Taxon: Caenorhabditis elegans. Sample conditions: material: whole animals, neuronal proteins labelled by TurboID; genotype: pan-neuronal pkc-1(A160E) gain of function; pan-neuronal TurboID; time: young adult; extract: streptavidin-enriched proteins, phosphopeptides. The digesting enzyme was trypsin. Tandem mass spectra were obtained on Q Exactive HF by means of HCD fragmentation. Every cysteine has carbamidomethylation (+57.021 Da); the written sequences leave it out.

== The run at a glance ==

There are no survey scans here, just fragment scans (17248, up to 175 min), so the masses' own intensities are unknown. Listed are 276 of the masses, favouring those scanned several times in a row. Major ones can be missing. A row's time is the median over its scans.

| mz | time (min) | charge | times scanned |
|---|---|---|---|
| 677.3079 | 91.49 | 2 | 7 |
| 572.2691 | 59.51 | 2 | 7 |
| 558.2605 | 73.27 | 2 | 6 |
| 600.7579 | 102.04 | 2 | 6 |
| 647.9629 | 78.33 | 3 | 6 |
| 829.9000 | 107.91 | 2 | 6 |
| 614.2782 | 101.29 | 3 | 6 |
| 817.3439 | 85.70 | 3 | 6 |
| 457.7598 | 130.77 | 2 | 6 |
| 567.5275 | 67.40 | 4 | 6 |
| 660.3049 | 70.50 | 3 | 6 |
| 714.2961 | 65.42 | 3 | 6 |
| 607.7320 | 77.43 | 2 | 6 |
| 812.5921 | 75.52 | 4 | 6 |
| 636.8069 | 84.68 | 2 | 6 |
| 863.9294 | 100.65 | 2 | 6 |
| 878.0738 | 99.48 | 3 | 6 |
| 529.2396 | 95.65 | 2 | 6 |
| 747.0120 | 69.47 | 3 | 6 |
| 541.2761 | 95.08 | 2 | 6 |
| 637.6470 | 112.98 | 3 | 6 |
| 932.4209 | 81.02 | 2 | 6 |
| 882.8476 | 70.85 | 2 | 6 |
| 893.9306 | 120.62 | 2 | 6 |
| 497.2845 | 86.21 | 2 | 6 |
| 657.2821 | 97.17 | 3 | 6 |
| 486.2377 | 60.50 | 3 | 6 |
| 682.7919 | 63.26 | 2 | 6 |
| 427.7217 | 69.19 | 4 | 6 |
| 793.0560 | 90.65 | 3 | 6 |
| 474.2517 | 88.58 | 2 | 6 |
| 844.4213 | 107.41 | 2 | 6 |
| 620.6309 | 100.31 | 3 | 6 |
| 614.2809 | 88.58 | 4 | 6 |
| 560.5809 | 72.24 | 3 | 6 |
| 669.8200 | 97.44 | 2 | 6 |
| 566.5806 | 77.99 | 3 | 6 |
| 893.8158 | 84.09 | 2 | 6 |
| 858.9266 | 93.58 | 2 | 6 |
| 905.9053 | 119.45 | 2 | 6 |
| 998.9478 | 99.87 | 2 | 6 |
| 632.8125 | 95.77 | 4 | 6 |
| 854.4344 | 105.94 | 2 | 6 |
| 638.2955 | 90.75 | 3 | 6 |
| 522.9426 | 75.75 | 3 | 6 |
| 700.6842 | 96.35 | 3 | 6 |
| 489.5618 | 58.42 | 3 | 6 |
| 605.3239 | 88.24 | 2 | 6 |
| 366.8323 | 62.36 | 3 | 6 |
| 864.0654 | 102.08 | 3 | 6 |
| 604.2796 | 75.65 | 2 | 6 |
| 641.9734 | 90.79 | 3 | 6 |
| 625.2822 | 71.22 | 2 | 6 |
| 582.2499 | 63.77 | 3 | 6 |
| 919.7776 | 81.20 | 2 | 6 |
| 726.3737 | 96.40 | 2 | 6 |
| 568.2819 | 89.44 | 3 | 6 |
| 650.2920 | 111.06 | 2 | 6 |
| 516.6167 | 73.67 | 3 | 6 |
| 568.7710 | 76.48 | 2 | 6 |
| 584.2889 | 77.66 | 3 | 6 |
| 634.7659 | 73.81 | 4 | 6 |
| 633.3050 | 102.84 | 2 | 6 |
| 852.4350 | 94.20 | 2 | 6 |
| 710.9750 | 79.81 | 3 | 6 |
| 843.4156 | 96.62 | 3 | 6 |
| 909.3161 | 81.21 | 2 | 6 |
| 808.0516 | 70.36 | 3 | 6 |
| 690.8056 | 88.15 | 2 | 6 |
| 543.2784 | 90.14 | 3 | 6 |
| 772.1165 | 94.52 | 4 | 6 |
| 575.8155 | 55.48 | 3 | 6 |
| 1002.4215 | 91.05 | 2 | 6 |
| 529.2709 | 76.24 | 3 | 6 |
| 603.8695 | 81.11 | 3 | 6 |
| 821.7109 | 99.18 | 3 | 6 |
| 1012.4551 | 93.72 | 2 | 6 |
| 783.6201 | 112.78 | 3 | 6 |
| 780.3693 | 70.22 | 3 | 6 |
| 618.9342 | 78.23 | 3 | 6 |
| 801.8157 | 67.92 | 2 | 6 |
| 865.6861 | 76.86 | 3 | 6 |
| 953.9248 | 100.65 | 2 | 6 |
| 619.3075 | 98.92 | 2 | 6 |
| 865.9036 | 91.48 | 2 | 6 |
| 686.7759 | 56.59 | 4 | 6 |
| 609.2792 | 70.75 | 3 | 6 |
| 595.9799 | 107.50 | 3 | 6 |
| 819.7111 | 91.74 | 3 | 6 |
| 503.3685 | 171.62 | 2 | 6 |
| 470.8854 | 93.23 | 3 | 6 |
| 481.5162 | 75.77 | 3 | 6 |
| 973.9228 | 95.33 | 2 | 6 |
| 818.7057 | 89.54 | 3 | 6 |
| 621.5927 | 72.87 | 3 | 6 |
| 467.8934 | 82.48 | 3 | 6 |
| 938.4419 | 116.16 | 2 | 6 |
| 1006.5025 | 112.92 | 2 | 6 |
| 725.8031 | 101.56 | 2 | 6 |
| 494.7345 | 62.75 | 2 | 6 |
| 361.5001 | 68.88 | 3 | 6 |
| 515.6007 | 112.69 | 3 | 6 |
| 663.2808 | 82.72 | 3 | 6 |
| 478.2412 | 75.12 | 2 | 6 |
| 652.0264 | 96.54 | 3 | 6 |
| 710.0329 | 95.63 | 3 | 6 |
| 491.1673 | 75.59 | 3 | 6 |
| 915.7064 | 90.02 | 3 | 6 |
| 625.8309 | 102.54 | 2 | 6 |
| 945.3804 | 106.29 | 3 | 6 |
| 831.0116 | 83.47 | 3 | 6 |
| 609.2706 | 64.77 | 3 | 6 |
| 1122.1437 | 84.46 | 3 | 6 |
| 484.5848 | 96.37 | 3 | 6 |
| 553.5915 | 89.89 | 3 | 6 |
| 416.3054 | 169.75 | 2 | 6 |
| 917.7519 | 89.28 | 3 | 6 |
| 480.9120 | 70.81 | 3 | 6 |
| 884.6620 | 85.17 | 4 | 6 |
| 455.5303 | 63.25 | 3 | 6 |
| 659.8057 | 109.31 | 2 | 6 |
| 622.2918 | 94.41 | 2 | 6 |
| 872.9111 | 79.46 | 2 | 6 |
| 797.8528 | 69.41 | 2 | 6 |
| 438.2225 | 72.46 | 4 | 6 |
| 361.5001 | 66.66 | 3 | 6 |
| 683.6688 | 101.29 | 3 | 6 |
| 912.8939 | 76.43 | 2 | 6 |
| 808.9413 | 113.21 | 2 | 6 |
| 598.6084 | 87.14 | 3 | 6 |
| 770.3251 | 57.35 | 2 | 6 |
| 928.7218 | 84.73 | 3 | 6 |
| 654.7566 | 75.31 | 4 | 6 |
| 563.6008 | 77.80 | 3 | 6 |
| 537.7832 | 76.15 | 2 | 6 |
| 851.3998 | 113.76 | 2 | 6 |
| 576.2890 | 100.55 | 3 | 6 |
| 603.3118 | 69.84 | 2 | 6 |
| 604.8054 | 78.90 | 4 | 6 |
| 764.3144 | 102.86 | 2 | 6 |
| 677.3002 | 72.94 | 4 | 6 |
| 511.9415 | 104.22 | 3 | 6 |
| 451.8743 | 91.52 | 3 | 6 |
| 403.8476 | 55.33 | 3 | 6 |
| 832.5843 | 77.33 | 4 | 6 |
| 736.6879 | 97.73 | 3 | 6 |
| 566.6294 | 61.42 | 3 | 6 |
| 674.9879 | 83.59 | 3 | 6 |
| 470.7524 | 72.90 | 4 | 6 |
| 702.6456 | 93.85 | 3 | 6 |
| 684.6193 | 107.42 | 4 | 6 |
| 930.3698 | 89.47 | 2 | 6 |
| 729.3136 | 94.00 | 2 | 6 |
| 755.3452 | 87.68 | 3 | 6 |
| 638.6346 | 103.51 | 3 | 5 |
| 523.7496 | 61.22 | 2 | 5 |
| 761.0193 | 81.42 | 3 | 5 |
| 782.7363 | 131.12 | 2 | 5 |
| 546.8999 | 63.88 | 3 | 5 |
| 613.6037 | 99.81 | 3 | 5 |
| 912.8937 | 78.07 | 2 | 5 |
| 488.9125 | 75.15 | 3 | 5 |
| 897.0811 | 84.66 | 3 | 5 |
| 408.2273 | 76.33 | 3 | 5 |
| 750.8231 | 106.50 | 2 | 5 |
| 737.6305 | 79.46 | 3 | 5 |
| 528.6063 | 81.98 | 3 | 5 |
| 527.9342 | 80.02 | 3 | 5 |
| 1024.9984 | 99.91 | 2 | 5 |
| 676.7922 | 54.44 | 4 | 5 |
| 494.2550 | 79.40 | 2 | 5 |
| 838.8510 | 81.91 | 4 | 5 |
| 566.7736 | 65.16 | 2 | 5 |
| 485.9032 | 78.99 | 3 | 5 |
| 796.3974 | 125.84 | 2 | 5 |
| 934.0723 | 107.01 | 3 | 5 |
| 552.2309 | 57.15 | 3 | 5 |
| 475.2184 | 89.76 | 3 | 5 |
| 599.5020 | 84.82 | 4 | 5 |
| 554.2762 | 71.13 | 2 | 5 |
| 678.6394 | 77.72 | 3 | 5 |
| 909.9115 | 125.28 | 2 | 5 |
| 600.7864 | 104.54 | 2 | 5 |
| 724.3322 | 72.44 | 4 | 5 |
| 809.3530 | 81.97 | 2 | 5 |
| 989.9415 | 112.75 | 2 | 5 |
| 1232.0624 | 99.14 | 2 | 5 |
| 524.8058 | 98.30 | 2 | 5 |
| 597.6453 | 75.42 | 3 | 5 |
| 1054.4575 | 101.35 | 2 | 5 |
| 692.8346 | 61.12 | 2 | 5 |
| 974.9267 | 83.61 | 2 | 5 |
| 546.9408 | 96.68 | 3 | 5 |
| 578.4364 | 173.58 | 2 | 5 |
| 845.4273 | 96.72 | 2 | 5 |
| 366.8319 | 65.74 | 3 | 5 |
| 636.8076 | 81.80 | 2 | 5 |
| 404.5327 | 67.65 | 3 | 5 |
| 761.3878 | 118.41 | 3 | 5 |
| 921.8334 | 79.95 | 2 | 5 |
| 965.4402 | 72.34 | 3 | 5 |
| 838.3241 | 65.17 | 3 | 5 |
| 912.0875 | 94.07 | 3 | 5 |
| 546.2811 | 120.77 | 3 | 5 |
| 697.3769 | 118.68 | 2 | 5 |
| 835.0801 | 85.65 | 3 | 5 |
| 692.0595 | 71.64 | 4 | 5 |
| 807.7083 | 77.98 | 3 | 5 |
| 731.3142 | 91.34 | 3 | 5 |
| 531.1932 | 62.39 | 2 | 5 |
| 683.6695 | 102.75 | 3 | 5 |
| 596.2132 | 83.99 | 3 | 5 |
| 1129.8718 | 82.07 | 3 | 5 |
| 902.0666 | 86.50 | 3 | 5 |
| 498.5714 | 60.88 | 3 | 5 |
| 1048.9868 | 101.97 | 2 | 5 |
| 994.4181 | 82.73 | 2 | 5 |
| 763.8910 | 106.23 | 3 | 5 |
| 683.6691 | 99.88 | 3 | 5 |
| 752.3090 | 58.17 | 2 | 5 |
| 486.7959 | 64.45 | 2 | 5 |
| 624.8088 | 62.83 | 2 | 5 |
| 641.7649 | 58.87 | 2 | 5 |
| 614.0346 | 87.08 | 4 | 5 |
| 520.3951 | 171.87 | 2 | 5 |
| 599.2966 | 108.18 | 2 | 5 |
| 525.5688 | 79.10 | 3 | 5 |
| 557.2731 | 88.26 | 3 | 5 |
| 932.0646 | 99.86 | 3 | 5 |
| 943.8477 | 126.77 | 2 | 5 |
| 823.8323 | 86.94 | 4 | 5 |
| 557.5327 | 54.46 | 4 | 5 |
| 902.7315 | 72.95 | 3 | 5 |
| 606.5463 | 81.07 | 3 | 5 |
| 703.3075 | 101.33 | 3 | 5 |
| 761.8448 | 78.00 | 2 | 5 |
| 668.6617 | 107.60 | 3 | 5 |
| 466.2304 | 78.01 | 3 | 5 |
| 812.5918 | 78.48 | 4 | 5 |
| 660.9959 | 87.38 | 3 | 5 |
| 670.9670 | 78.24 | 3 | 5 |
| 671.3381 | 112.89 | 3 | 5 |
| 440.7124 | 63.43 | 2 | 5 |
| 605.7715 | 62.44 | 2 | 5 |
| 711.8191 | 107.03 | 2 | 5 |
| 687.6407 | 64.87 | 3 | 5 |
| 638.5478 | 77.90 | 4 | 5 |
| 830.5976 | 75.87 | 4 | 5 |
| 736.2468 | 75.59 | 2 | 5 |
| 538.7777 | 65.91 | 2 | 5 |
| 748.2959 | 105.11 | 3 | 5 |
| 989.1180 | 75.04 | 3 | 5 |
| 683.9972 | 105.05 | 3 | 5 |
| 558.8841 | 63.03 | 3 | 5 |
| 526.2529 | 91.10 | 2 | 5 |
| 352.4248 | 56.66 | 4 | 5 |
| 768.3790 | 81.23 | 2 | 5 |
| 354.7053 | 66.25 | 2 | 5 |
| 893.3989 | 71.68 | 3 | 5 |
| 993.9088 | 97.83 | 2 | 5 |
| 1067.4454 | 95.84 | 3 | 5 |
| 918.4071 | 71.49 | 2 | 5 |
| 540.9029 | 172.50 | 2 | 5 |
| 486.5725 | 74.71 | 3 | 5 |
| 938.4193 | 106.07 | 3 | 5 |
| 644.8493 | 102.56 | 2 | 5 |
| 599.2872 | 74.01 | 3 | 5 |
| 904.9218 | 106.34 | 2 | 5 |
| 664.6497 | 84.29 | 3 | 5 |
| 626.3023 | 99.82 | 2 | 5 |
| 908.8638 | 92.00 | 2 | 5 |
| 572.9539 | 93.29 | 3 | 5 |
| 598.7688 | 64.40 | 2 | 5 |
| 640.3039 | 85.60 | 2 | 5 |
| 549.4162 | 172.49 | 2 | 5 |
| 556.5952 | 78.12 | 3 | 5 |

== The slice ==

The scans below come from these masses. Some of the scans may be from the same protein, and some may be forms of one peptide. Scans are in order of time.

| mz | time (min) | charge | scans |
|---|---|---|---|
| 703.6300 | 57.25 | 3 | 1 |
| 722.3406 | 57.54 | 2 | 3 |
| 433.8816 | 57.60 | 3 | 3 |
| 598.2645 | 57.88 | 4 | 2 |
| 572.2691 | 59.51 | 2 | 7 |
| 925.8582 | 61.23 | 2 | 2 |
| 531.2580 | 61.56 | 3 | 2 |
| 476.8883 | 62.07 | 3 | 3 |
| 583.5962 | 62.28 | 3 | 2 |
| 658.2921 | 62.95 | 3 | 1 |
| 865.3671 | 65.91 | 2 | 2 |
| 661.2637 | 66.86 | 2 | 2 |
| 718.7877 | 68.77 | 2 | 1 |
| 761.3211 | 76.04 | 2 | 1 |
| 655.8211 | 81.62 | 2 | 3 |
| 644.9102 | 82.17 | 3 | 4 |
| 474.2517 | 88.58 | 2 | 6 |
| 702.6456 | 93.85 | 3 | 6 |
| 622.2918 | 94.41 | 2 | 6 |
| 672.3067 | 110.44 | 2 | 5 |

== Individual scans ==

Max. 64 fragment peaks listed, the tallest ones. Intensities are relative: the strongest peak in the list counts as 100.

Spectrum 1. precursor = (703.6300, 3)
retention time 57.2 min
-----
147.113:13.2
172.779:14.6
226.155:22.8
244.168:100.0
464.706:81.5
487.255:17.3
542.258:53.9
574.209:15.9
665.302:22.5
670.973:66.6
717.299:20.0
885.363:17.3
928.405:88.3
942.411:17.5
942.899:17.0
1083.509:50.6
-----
Fragment annotation: {"147.11": "y1", "244.17": "y2", "487.26": "y4", "717.30": "y6", "928.41": "y8", "464.71": "y8²⁺", "226.16": "y2-H2O", "885.36": "y15-H3PO4²⁺", "1083.51": "b9-H3PO4", "542.26": "b9-H3PO4²⁺", "670.97": "precursor-H3PO4³⁺"}
Top candidate: KINS[Phospho]RDEEEPNDDDQPK 90%
Source protein: IWS1-like protein (F13B12.1, Q19375)

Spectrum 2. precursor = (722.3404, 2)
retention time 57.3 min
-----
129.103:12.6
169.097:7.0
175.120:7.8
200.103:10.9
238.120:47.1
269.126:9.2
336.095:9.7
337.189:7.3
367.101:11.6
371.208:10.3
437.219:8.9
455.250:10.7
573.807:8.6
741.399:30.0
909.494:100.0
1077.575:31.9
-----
Fragment annotation: {"175.12": "y1", "741.40": "y7", "371.21": "y7²⁺", "909.49": "y9", "455.25": "y9²⁺", "1077.58": "y11", "200.10": "b2", "367.10": "b3", "573.81": "y12-H3PO4²⁺", "269.13": "b3-H3PO4", "437.22": "b5-H3PO4", "169.10": "int PA", "336.10": "int S[Phospho]PA", "337.19": "int PAPA"}
Top candidate: AQS[Phospho]PAPAPAAQQAR 90%
Source protein: Major sperm protein (CELE_F13A7.1, O17799)

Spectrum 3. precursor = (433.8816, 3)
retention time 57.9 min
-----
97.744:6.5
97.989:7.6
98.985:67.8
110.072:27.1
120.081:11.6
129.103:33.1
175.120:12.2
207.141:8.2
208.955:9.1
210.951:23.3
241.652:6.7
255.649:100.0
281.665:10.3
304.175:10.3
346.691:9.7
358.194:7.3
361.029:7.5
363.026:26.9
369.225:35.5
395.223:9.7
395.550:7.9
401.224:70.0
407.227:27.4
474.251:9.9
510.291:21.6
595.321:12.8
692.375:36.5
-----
Fragment annotation: {"175.12": "y1", "369.23": "y3", "595.32": "y5", "692.38": "y6", "346.69": "y6²⁺", "510.29": "b5-H3PO4", "255.65": "b5-H3PO4²⁺", "304.18": "b6-H3PO4²⁺", "401.22": "precursor-H3PO4³⁺"}
Top candidate: RRGAS[Phospho]PPEPPR 90%
Source protein: Pharyngeal muscle protein 2 (phm-2, O62203)

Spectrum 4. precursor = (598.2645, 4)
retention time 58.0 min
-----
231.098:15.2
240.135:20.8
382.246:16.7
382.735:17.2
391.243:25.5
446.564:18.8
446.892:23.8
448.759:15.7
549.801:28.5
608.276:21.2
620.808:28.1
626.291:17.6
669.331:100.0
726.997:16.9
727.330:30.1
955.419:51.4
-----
Fragment annotation: {"391.24": "y6²⁺", "448.76": "y7²⁺", "620.81": "y10²⁺", "669.33": "y11²⁺", "446.56": "y11³⁺", "382.74": "y6-NH3²⁺", "955.42": "b8-H3PO4"}
Top candidate: INS[Phospho]RDEEEPNDDDQPKRPR 60%
Source protein: IWS1-like protein (F13B12.1, Q19375), if the peptide is right

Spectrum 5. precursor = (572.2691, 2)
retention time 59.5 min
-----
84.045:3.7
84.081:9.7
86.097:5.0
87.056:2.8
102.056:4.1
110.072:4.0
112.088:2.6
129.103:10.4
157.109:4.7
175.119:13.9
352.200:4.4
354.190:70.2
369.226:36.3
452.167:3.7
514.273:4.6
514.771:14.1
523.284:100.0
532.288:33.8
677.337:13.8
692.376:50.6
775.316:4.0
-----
Compared with scan 3, this peptide measures about 156.10 Da lighter. Shared peaks include scan 3's y1, y3 and y6.
Fragment annotation: {"175.12": "y1", "369.23": "y3", "692.38": "y6", "452.17": "b4", "775.32": "b7", "157.11": "y1-H2O", "352.20": "y3-NH3", "354.19": "b4-H3PO4", "677.34": "b7-H3PO4", "523.28": "precursor-H3PO4²⁺", "84.05": "imm(E-H2O)", "102.06": "imm(E)", "112.09": "imm(R-NH3)"}
Top candidate: RGAS[Phospho]PPEPPR 90%
Source protein: Pharyngeal muscle protein 2 (phm-2, O62203)

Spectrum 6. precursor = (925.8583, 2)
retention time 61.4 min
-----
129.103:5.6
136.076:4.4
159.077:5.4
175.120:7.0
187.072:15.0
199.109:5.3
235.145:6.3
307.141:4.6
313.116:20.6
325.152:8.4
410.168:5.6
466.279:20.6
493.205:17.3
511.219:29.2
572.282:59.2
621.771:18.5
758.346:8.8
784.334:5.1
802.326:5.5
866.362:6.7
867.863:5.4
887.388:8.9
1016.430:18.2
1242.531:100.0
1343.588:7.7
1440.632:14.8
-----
Fragment annotation: {"175.12": "y1", "572.28": "y5", "758.35": "y7", "887.39": "y8", "1016.43": "y9", "1242.53": "y11", "621.77": "y11²⁺", "1343.59": "y12", "1440.63": "y13", "187.07": "b2", "313.12": "b4-H3PO4", "410.17": "b5-H3PO4", "511.22": "b6-H3PO4", "866.36": "b9-H3PO4", "159.08": "a2", "199.11": "int PT"}
Top candidate: DAGS[Phospho]PTPEEEGEPNGER 99%
Source protein: Protein kinase domain-containing protein (hpo-11, G5ED17)

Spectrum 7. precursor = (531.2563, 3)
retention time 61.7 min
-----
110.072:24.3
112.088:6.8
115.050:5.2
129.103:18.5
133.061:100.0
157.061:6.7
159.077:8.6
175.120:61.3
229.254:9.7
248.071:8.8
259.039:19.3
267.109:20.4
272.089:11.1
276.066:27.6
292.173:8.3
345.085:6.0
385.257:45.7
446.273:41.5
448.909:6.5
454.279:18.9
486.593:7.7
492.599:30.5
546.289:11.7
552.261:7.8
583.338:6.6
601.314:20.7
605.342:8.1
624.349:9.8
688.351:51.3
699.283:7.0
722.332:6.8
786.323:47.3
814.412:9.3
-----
Fragment annotation: {"175.12": "y1", "446.27": "y4", "583.34": "y5", "292.17": "y5²⁺", "814.41": "y8", "605.34": "y12²⁺", "115.05": "b2", "110.07": "imm(H)", "112.09": "imm(R-NH3)"}
Top candidate: GGTS[Phospho]PGKLSGSHSAIR 75%; GGT[Phospho]SPGKLSGSHSAIR 10%
Source protein: Uncharacterized protein B0303.7 (B0303.7, P34258)

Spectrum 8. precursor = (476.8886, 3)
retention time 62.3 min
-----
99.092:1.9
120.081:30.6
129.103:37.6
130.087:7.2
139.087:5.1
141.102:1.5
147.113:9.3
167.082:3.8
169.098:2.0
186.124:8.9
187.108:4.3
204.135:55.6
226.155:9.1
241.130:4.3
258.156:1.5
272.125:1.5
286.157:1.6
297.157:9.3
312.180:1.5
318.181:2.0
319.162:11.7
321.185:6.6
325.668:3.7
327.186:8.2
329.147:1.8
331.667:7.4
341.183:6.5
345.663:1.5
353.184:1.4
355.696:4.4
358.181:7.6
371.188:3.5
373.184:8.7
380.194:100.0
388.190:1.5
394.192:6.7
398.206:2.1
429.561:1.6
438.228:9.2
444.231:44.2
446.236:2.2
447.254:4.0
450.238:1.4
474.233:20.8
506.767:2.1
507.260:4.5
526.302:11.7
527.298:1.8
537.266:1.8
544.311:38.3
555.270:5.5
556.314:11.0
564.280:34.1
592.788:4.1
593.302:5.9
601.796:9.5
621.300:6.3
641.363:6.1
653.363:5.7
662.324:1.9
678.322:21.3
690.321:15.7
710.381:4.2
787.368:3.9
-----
Fragment annotation: {"147.11": "y1", "204.14": "y2", "319.16": "y3", "447.25": "y4", "544.31": "y5", "641.36": "y6", "321.19": "y6²⁺", "258.16": "b2", "373.18": "b3", "474.23": "b4", "621.30": "b5", "129.10": "y1-H2O", "130.09": "y1-NH3", "186.12": "y2-H2O", "187.11": "y2-NH3", "526.30": "y5-H2O", "312.18": "y6-H2O²⁺", "710.38": "y7-H3PO4", "355.70": "y7-H3PO4²⁺", "537.27": "y10-H3PO4²⁺", "241.13": "b2-NH3", "690.32": "b6-H3PO4", "345.66": "b6-H3PO4²⁺", "787.37": "b7-H3PO4", "394.19": "b7-H3PO4²⁺", "506.77": "b9-H3PO4²⁺", "564.28": "b10-H3PO4²⁺", "592.79": "b11-H3PO4²⁺", "446.24": "a4", "593.30": "a5", "444.23": "precursor-H3PO4³⁺", "226.16": "int PK", "341.18": "int PKD", "398.21": "int PKDG", "120.08": "imm(F)"}
Top candidate: TRDTFS[Phospho]PPKDGK 99%
Source protein: Protein SPT2 homolog (CELE_T05A12.3, Q9GYK8)

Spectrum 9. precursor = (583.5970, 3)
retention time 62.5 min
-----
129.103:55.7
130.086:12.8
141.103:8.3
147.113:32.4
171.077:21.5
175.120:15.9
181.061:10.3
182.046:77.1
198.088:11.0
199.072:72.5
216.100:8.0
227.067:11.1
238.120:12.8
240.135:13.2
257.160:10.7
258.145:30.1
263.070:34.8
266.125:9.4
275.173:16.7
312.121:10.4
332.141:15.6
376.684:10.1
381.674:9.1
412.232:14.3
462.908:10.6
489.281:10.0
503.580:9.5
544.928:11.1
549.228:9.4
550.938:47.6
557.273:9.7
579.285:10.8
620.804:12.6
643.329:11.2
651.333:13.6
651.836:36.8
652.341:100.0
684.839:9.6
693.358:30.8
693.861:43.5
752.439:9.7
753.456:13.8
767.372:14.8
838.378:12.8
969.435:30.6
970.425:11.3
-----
Fragment annotation: {"175.12": "y1", "489.28": "y4", "652.34": "y5", "767.37": "y6", "969.44": "y8", "549.23": "b9²⁺", "332.14": "b5-H2O²⁺", "381.67": "b6-H2O²⁺", "550.94": "precursor-H3PO4³⁺"}
Top candidate: RRSNS[Phospho]VSDDYSVQR 45%; RRS[Phospho]NSVSDDYSVQR 35%; RRSNSVS[Phospho]DDYSVQR 5%
Source protein: Leucine carboxyl methyltransferase 1 (lcmt-1, P46554)

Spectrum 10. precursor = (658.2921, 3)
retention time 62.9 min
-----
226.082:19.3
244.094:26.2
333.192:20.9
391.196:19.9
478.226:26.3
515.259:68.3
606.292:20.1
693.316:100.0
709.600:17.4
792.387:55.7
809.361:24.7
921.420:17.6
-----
Fragment annotation: {"391.20": "y3", "478.23": "y4", "606.29": "y5", "693.32": "y6", "792.39": "y7", "921.42": "y8", "809.36": "b7", "515.26": "b5-H3PO4", "226.08": "int NE-H2O", "244.09": "int NE"}
Top candidate: SRTST[Phospho]PVNEEVSQSESR 45%; SRTS[Phospho]TPVNEEVSQSESR 20%; S[Phospho]RTSTPVNEEVSQSESR 20%; SRT[Phospho]STPVNEEVSQSESR 10%
Source protein: Twitchin (unc-22, Q23551)

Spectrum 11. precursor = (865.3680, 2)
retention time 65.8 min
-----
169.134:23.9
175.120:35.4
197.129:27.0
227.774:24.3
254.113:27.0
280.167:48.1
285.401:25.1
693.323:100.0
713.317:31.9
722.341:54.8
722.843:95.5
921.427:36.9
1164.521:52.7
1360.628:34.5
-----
Fragment annotation: {"175.12": "y1", "693.32": "y6", "921.43": "y8", "1164.52": "y10", "1360.63": "y12", "722.34": "y13-H3PO4²⁺", "169.13": "int PV-CO", "197.13": "int PV", "722.84": "y13-H3PO4²⁺+i"}
Top candidate: TST[Phospho]PVNEEVSQSESR 80%; TS[Phospho]TPVNEEVSQSESR 5%
Source protein: Twitchin (unc-22, Q23551)

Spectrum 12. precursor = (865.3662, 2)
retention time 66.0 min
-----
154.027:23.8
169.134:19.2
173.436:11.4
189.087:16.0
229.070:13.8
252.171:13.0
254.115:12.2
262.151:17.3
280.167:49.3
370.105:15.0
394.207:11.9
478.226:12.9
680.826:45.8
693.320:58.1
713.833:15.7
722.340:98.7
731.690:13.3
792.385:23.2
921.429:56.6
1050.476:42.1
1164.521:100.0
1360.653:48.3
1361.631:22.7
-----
Fragment annotation: {"262.15": "y2", "478.23": "y4", "693.32": "y6", "792.39": "y7", "921.43": "y8", "1050.48": "y9", "1164.52": "y10", "1360.65": "y12", "680.83": "y12²⁺", "189.09": "b2", "370.11": "b3", "722.34": "y13-H3PO4²⁺"}
Top candidate: TST[Phospho]PVNEEVSQSESR 98%
Source protein: Twitchin (unc-22, Q23551)

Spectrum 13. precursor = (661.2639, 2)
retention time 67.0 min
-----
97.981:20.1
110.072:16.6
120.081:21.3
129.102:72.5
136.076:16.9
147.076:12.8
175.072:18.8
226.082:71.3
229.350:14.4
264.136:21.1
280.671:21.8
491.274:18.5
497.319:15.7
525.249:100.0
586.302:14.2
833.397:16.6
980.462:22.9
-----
Fragment annotation: {"833.40": "y7", "980.46": "y8", "175.07": "b2", "129.10": "y1-H2O", "525.25": "y9-H3PO4²⁺", "147.08": "a2", "110.07": "imm(H)", "120.08": "imm(F)"}
Top candidate: SSS[Phospho]FSSFNHNK 80%; S[Phospho]SSFSSFNHNK 5%
Source protein: GRIP domain-containing protein (CELE_T23F2.2, A0A5E4LZM9)

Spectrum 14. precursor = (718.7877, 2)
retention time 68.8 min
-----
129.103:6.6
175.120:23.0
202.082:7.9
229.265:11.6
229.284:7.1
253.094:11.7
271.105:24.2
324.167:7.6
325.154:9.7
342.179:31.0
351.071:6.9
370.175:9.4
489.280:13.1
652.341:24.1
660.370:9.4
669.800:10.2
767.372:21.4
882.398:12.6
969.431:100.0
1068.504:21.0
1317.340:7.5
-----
Fragment annotation: {"175.12": "y1", "489.28": "y4", "652.34": "y5", "767.37": "y6", "882.40": "y7", "969.43": "y8", "1068.50": "y9", "202.08": "b2", "271.11": "b3-H3PO4", "351.07": "b3-H2O", "370.18": "b4-H3PO4", "669.80": "precursor-H3PO4²⁺"}
Top candidate: SNS[Phospho]VSDDYSVQR 75%; S[Phospho]NSVSDDYSVQR 20%
Source protein: Leucine carboxyl methyltransferase 1 (lcmt-1, P46554)

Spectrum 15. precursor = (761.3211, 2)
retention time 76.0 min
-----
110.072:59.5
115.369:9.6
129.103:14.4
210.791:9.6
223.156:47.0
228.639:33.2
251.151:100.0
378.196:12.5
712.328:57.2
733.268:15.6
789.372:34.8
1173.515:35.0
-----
Fragment annotation: {"378.20": "y4", "789.37": "y8", "251.15": "b2", "733.27": "b5", "129.10": "y1-H2O", "1173.52": "y11-H3PO4", "223.16": "a2", "712.33": "precursor-H3PO4²⁺", "110.07": "imm(H)"}
Top candidate: HLS[Phospho]WEPANESGSK 90%
Source protein: Palmitoyltransferase (dhhc-10, Q21161)

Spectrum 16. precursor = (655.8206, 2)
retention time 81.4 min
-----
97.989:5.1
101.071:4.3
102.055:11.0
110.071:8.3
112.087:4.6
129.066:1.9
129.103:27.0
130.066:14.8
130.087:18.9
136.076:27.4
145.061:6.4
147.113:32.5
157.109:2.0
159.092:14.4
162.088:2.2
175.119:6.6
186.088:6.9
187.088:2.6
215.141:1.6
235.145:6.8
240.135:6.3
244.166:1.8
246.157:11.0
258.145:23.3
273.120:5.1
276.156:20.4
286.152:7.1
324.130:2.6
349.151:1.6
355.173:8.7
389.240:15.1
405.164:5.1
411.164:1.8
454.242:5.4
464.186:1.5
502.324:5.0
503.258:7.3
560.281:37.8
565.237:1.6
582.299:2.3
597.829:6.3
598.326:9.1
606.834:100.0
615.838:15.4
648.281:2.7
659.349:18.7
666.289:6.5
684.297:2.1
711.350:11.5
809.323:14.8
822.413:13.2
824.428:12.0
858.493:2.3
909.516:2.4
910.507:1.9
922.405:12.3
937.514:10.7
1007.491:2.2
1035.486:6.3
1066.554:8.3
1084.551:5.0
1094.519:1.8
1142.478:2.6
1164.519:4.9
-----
Fragment annotation: {"147.11": "y1", "276.16": "y2", "389.24": "y3", "502.32": "y4", "858.49": "y7", "286.15": "b2", "809.32": "b6", "405.16": "b6²⁺", "922.41": "b7", "1035.49": "b8", "129.10": "y1-H2O", "130.09": "y1-NH3", "258.15": "y2-H2O", "1007.49": "y8-H2O", "355.17": "b3-H3PO4", "454.24": "b4-H3PO4", "582.30": "b5-H3PO4", "711.35": "b6-H3PO4", "824.43": "b7-H3PO4", "937.51": "b8-H3PO4", "1066.55": "b9-H3PO4", "606.83": "precursor-H3PO4²⁺", "101.07": "imm(Q)", "102.06": "imm(E)", "112.09": "imm(R-NH3)"}
Top candidate: RES[Phospho]VQEILEK 99%
Source protein: Twitchin (unc-22, Q23551)

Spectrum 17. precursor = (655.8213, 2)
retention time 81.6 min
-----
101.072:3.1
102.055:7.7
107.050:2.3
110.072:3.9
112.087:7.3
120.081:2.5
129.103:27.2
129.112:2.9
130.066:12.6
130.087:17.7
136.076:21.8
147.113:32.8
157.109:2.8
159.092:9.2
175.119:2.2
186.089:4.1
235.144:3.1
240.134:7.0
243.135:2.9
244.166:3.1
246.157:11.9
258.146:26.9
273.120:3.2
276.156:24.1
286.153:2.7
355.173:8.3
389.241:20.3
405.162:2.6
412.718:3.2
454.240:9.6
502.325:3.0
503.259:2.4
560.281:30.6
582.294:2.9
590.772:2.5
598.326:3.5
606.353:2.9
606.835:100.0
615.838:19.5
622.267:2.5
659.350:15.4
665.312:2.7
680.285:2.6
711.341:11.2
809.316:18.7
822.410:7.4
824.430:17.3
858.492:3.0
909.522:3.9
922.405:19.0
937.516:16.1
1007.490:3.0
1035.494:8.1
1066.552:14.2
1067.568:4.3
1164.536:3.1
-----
The same precursor as scan 16 and at about the same time. Recurring here: that scan's b6²⁺, b7, b8, y1, y2, y3, y4 and y7.
Fragment annotation: {"147.11": "y1", "276.16": "y2", "389.24": "y3", "502.33": "y4", "858.49": "y7", "286.15": "b2", "680.29": "b5", "809.32": "b6", "405.16": "b6²⁺", "922.41": "b7", "1035.49": "b8", "1164.54": "b9", "129.10": "y1-H2O", "130.09": "y1-NH3", "258.15": "y2-H2O", "1007.49": "y8-H2O", "355.17": "b3-H3PO4", "454.24": "b4-H3PO4", "582.29": "b5-H3PO4", "711.34": "b6-H3PO4", "824.43": "b7-H3PO4", "412.72": "b7-H3PO4²⁺", "937.52": "b8-H3PO4", "1066.55": "b9-H3PO4", "129.11": "a1", "606.84": "precursor-H3PO4²⁺", "243.14": "int EI", "101.07": "imm(Q)", "102.06": "imm(E)", "112.09": "imm(R-NH3)"}
Top candidate: RES[Phospho]VQEILEK 99%
Source protein: Twitchin (unc-22, Q23551)
Probably co-isolated: NAHSATTWSGQYVGGAEAR [z=3] - y1 175.12, b2 186.09, y2 246.16, y5 503.26, y6 560.28, y7 659.35, y8 822.41

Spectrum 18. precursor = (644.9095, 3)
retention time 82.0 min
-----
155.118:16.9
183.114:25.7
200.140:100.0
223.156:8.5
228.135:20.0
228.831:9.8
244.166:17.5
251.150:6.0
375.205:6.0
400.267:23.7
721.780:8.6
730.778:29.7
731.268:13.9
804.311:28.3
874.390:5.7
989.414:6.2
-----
Fragment annotation: {"244.17": "y2", "400.27": "y3", "874.39": "y7", "989.41": "y8", "228.14": "b2", "375.21": "b3", "730.78": "y13-H3PO4²⁺", "804.31": "y14-H3PO4²⁺", "200.14": "a2"}
Top candidate: NLFGDDS[Phospho]DDDDEDRPK 90%
Source protein: IWS1-like protein (F13B12.1, Q19375)

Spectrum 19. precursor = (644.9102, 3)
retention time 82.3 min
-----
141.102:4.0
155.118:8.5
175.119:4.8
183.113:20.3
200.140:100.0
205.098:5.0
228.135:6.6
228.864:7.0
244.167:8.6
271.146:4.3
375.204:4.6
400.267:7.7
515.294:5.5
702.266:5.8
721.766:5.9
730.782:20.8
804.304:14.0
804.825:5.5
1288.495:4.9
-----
Same precursor as scan 18 and at about the same time. Recurring here: that scan's b2, b3, y2 and y3.
Fragment annotation: {"244.17": "y2", "400.27": "y3", "515.29": "y4", "228.14": "b2", "375.20": "b3", "1288.50": "y11-H3PO4", "702.27": "y12-H3PO4²⁺", "730.78": "y13-H3PO4²⁺", "200.14": "a2", "205.10": "int FG"}
Top candidate: NLFGDDS[Phospho]DDDDEDRPK 90%
Source protein: IWS1-like protein (F13B12.1, Q19375)

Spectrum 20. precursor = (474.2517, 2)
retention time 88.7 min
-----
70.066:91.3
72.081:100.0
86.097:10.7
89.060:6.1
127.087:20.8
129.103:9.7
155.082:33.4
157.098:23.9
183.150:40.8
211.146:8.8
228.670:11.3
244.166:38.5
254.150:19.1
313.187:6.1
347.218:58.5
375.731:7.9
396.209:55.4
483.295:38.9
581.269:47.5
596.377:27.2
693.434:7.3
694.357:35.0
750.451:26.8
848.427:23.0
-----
Fragment annotation: {"244.17": "y2", "581.27": "y5", "694.36": "y6", "396.21": "y7²⁺", "848.43": "y8", "157.10": "b2", "254.15": "b3", "313.19": "y3-H3PO4", "483.30": "y5-H3PO4", "596.38": "y6-H3PO4", "693.43": "y7-H3PO4", "347.22": "y7-H3PO4²⁺", "750.45": "y8-H3PO4", "375.73": "y8-H3PO4²⁺", "129.10": "a2", "127.09": "int GP-CO", "155.08": "int GP", "183.15": "int PL-CO", "211.15": "int PL", "70.07": "imm(P)", "72.08": "imm(V)", "86.10": "imm(L/I)"}
Top candidate: VGPLGLS[Phospho]PK 99%
Source protein: Large ribosomal subunit protein uL11 (rpl-12, P61866)

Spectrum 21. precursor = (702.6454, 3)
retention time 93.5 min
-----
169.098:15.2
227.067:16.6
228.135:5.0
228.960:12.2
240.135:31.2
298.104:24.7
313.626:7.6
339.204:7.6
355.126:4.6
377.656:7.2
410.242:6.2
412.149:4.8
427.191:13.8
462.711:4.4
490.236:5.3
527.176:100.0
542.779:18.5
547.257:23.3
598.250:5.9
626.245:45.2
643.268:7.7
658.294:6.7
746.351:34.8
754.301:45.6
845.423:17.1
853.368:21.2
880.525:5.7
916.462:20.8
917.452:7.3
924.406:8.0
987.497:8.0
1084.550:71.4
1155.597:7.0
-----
Fragment annotation: {"490.24": "y4", "547.26": "y5", "746.35": "y7", "845.42": "y8", "916.46": "y9", "987.50": "y10", "1084.55": "y11", "542.78": "y11²⁺", "1155.60": "y12", "658.29": "y6-NH3", "227.07": "b2-H3PO4", "298.10": "b3-H3PO4", "355.13": "b4-H3PO4", "412.15": "b5-H3PO4", "527.18": "b6-H3PO4", "626.25": "b7-H3PO4", "754.30": "b8-H3PO4", "853.37": "b9-H3PO4", "924.41": "b10-H3PO4", "169.10": "int AP", "228.14": "int VQ", "240.14": "int APA", "339.20": "int VAPA", "410.24": "int PAAVA"}
Top candidate: [Acetyl]-S[Phospho]DAGGDVQVAPAAVAQGPMDK 99%
Source protein: Small ribosomal subunit protein eS12 (rps-12, P49196)

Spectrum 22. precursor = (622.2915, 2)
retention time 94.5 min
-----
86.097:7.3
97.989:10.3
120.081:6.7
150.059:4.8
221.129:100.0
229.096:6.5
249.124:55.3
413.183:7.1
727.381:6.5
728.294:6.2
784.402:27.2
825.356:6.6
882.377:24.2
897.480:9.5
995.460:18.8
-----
Fragment annotation: {"825.36": "y7", "413.18": "y7²⁺", "882.38": "y8", "995.46": "y9", "249.12": "b2", "727.38": "y7-H3PO4", "784.40": "y8-H3PO4", "897.48": "y9-H3PO4", "221.13": "a2", "86.10": "imm(L/I)", "120.08": "imm(F)"}
Top candidate: TFLGPPYGS[Phospho]PK 90%
Source protein: Uncharacterized protein B0303.7 (B0303.7, P34258)

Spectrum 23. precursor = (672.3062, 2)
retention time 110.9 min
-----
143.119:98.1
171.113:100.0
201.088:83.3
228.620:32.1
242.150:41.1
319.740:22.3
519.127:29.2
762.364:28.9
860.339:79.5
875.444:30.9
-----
Fragment annotation: {"860.34": "y7", "171.11": "b2", "242.15": "b3", "762.36": "y7-H3PO4", "875.44": "y8-H3PO4", "143.12": "a2", "201.09": "int AE"}
Top candidate: GIAEIACAFS[Phospho]PK 90%
Source protein: Uncharacterized protein B0303.7 (B0303.7, P34258)

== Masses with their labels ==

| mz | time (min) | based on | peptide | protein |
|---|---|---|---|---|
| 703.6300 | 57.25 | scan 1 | KINS[Phospho]RDEEEPNDDDQPK | F13B12.1 |
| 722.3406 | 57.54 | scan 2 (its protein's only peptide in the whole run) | AQS[Phospho]PAPAPAAQQAR | Major sperm protein (O17799) (rests on one peptide) |
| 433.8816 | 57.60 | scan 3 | RRGAS[Phospho]PPEPPR | phm-2 |
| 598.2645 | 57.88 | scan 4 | INS[Phospho]RDEEEPNDDDQPKRPR (uncertain) | F13B12.1, if the peptide is right |
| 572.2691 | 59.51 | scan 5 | RGAS[Phospho]PPEPPR | phm-2 |
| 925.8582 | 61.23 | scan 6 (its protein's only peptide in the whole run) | DAGS[Phospho]PTPEEEGEPNGER | hpo-11 (rests on one peptide) |
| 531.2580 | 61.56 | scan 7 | GGTS[Phospho]PGKLSGSHSAIR (site uncertain) | B0303.7 |
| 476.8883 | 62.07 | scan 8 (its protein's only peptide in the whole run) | TRDTFS[Phospho]PPKDGK | Protein SPT2 homolog (Q9GYK8) (rests on one peptide) |
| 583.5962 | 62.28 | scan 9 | RRSNS[Phospho]VSDDYSVQR (site uncertain) | lcmt-1 |
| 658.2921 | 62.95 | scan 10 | SRTST[Phospho]PVNEEVSQSESR (site uncertain) | unc-22 |
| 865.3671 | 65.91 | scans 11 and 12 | TST[Phospho]PVNEEVSQSESR | unc-22 |
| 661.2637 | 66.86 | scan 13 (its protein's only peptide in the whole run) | SSS[Phospho]FSSFNHNK (site uncertain) | GRIP domain-containing protein (A0A5E4LZM9) (rests on one peptide) |
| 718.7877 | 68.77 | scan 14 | SNS[Phospho]VSDDYSVQR (site uncertain) | lcmt-1 |
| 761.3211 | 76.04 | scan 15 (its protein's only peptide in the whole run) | HLS[Phospho]WEPANESGSK | dhhc-10 (rests on one peptide) |
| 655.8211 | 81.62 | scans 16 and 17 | RES[Phospho]VQEILEK | unc-22 |
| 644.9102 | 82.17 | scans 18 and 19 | NLFGDDS[Phospho]DDDDEDRPK | F13B12.1 |
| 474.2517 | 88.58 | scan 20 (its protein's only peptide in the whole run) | VGPLGLS[Phospho]PK | rpl-12 (rests on one peptide) |
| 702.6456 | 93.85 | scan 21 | [Acetyl]-S[Phospho]DAGGDVQVAPAAVAQGPMDK | rps-12 |
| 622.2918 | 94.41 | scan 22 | TFLGPPYGS[Phospho]PK | B0303.7 |
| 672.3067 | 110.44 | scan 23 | GIAEIACAFS[Phospho]PK | B0303.7 |

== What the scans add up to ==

- Scans 1, 18 and 19: 2 peptides of IWS1-like protein (F13B12.1, Q19375). These scans cover residues 146-161 and 401-417 of its 511 residues. Scan 4 may belong here too.
- Scans 3 and 5: 2 peptides of Pharyngeal muscle protein 2 (phm-2, O62203). These scans cover residues 734-744 of its 1073 residues.
- Scans 7, 22 and 23: 3 peptides of Uncharacterized protein B0303.7 (B0303.7, P34258). These scans cover residues 118-133, 407-417 and 423-434 of its 493 residues.
- Scans 9 and 14: 2 peptides of Leucine carboxyl methyltransferase 1 (lcmt-1, P46554). These scans cover residues 20-33 of its 333 residues.
- Scans 10, 11, 12, 16 and 17: 3 peptides of Twitchin (unc-22, Q23551). These scans cover residues 265-281 and 956-965 of its 7158 residues.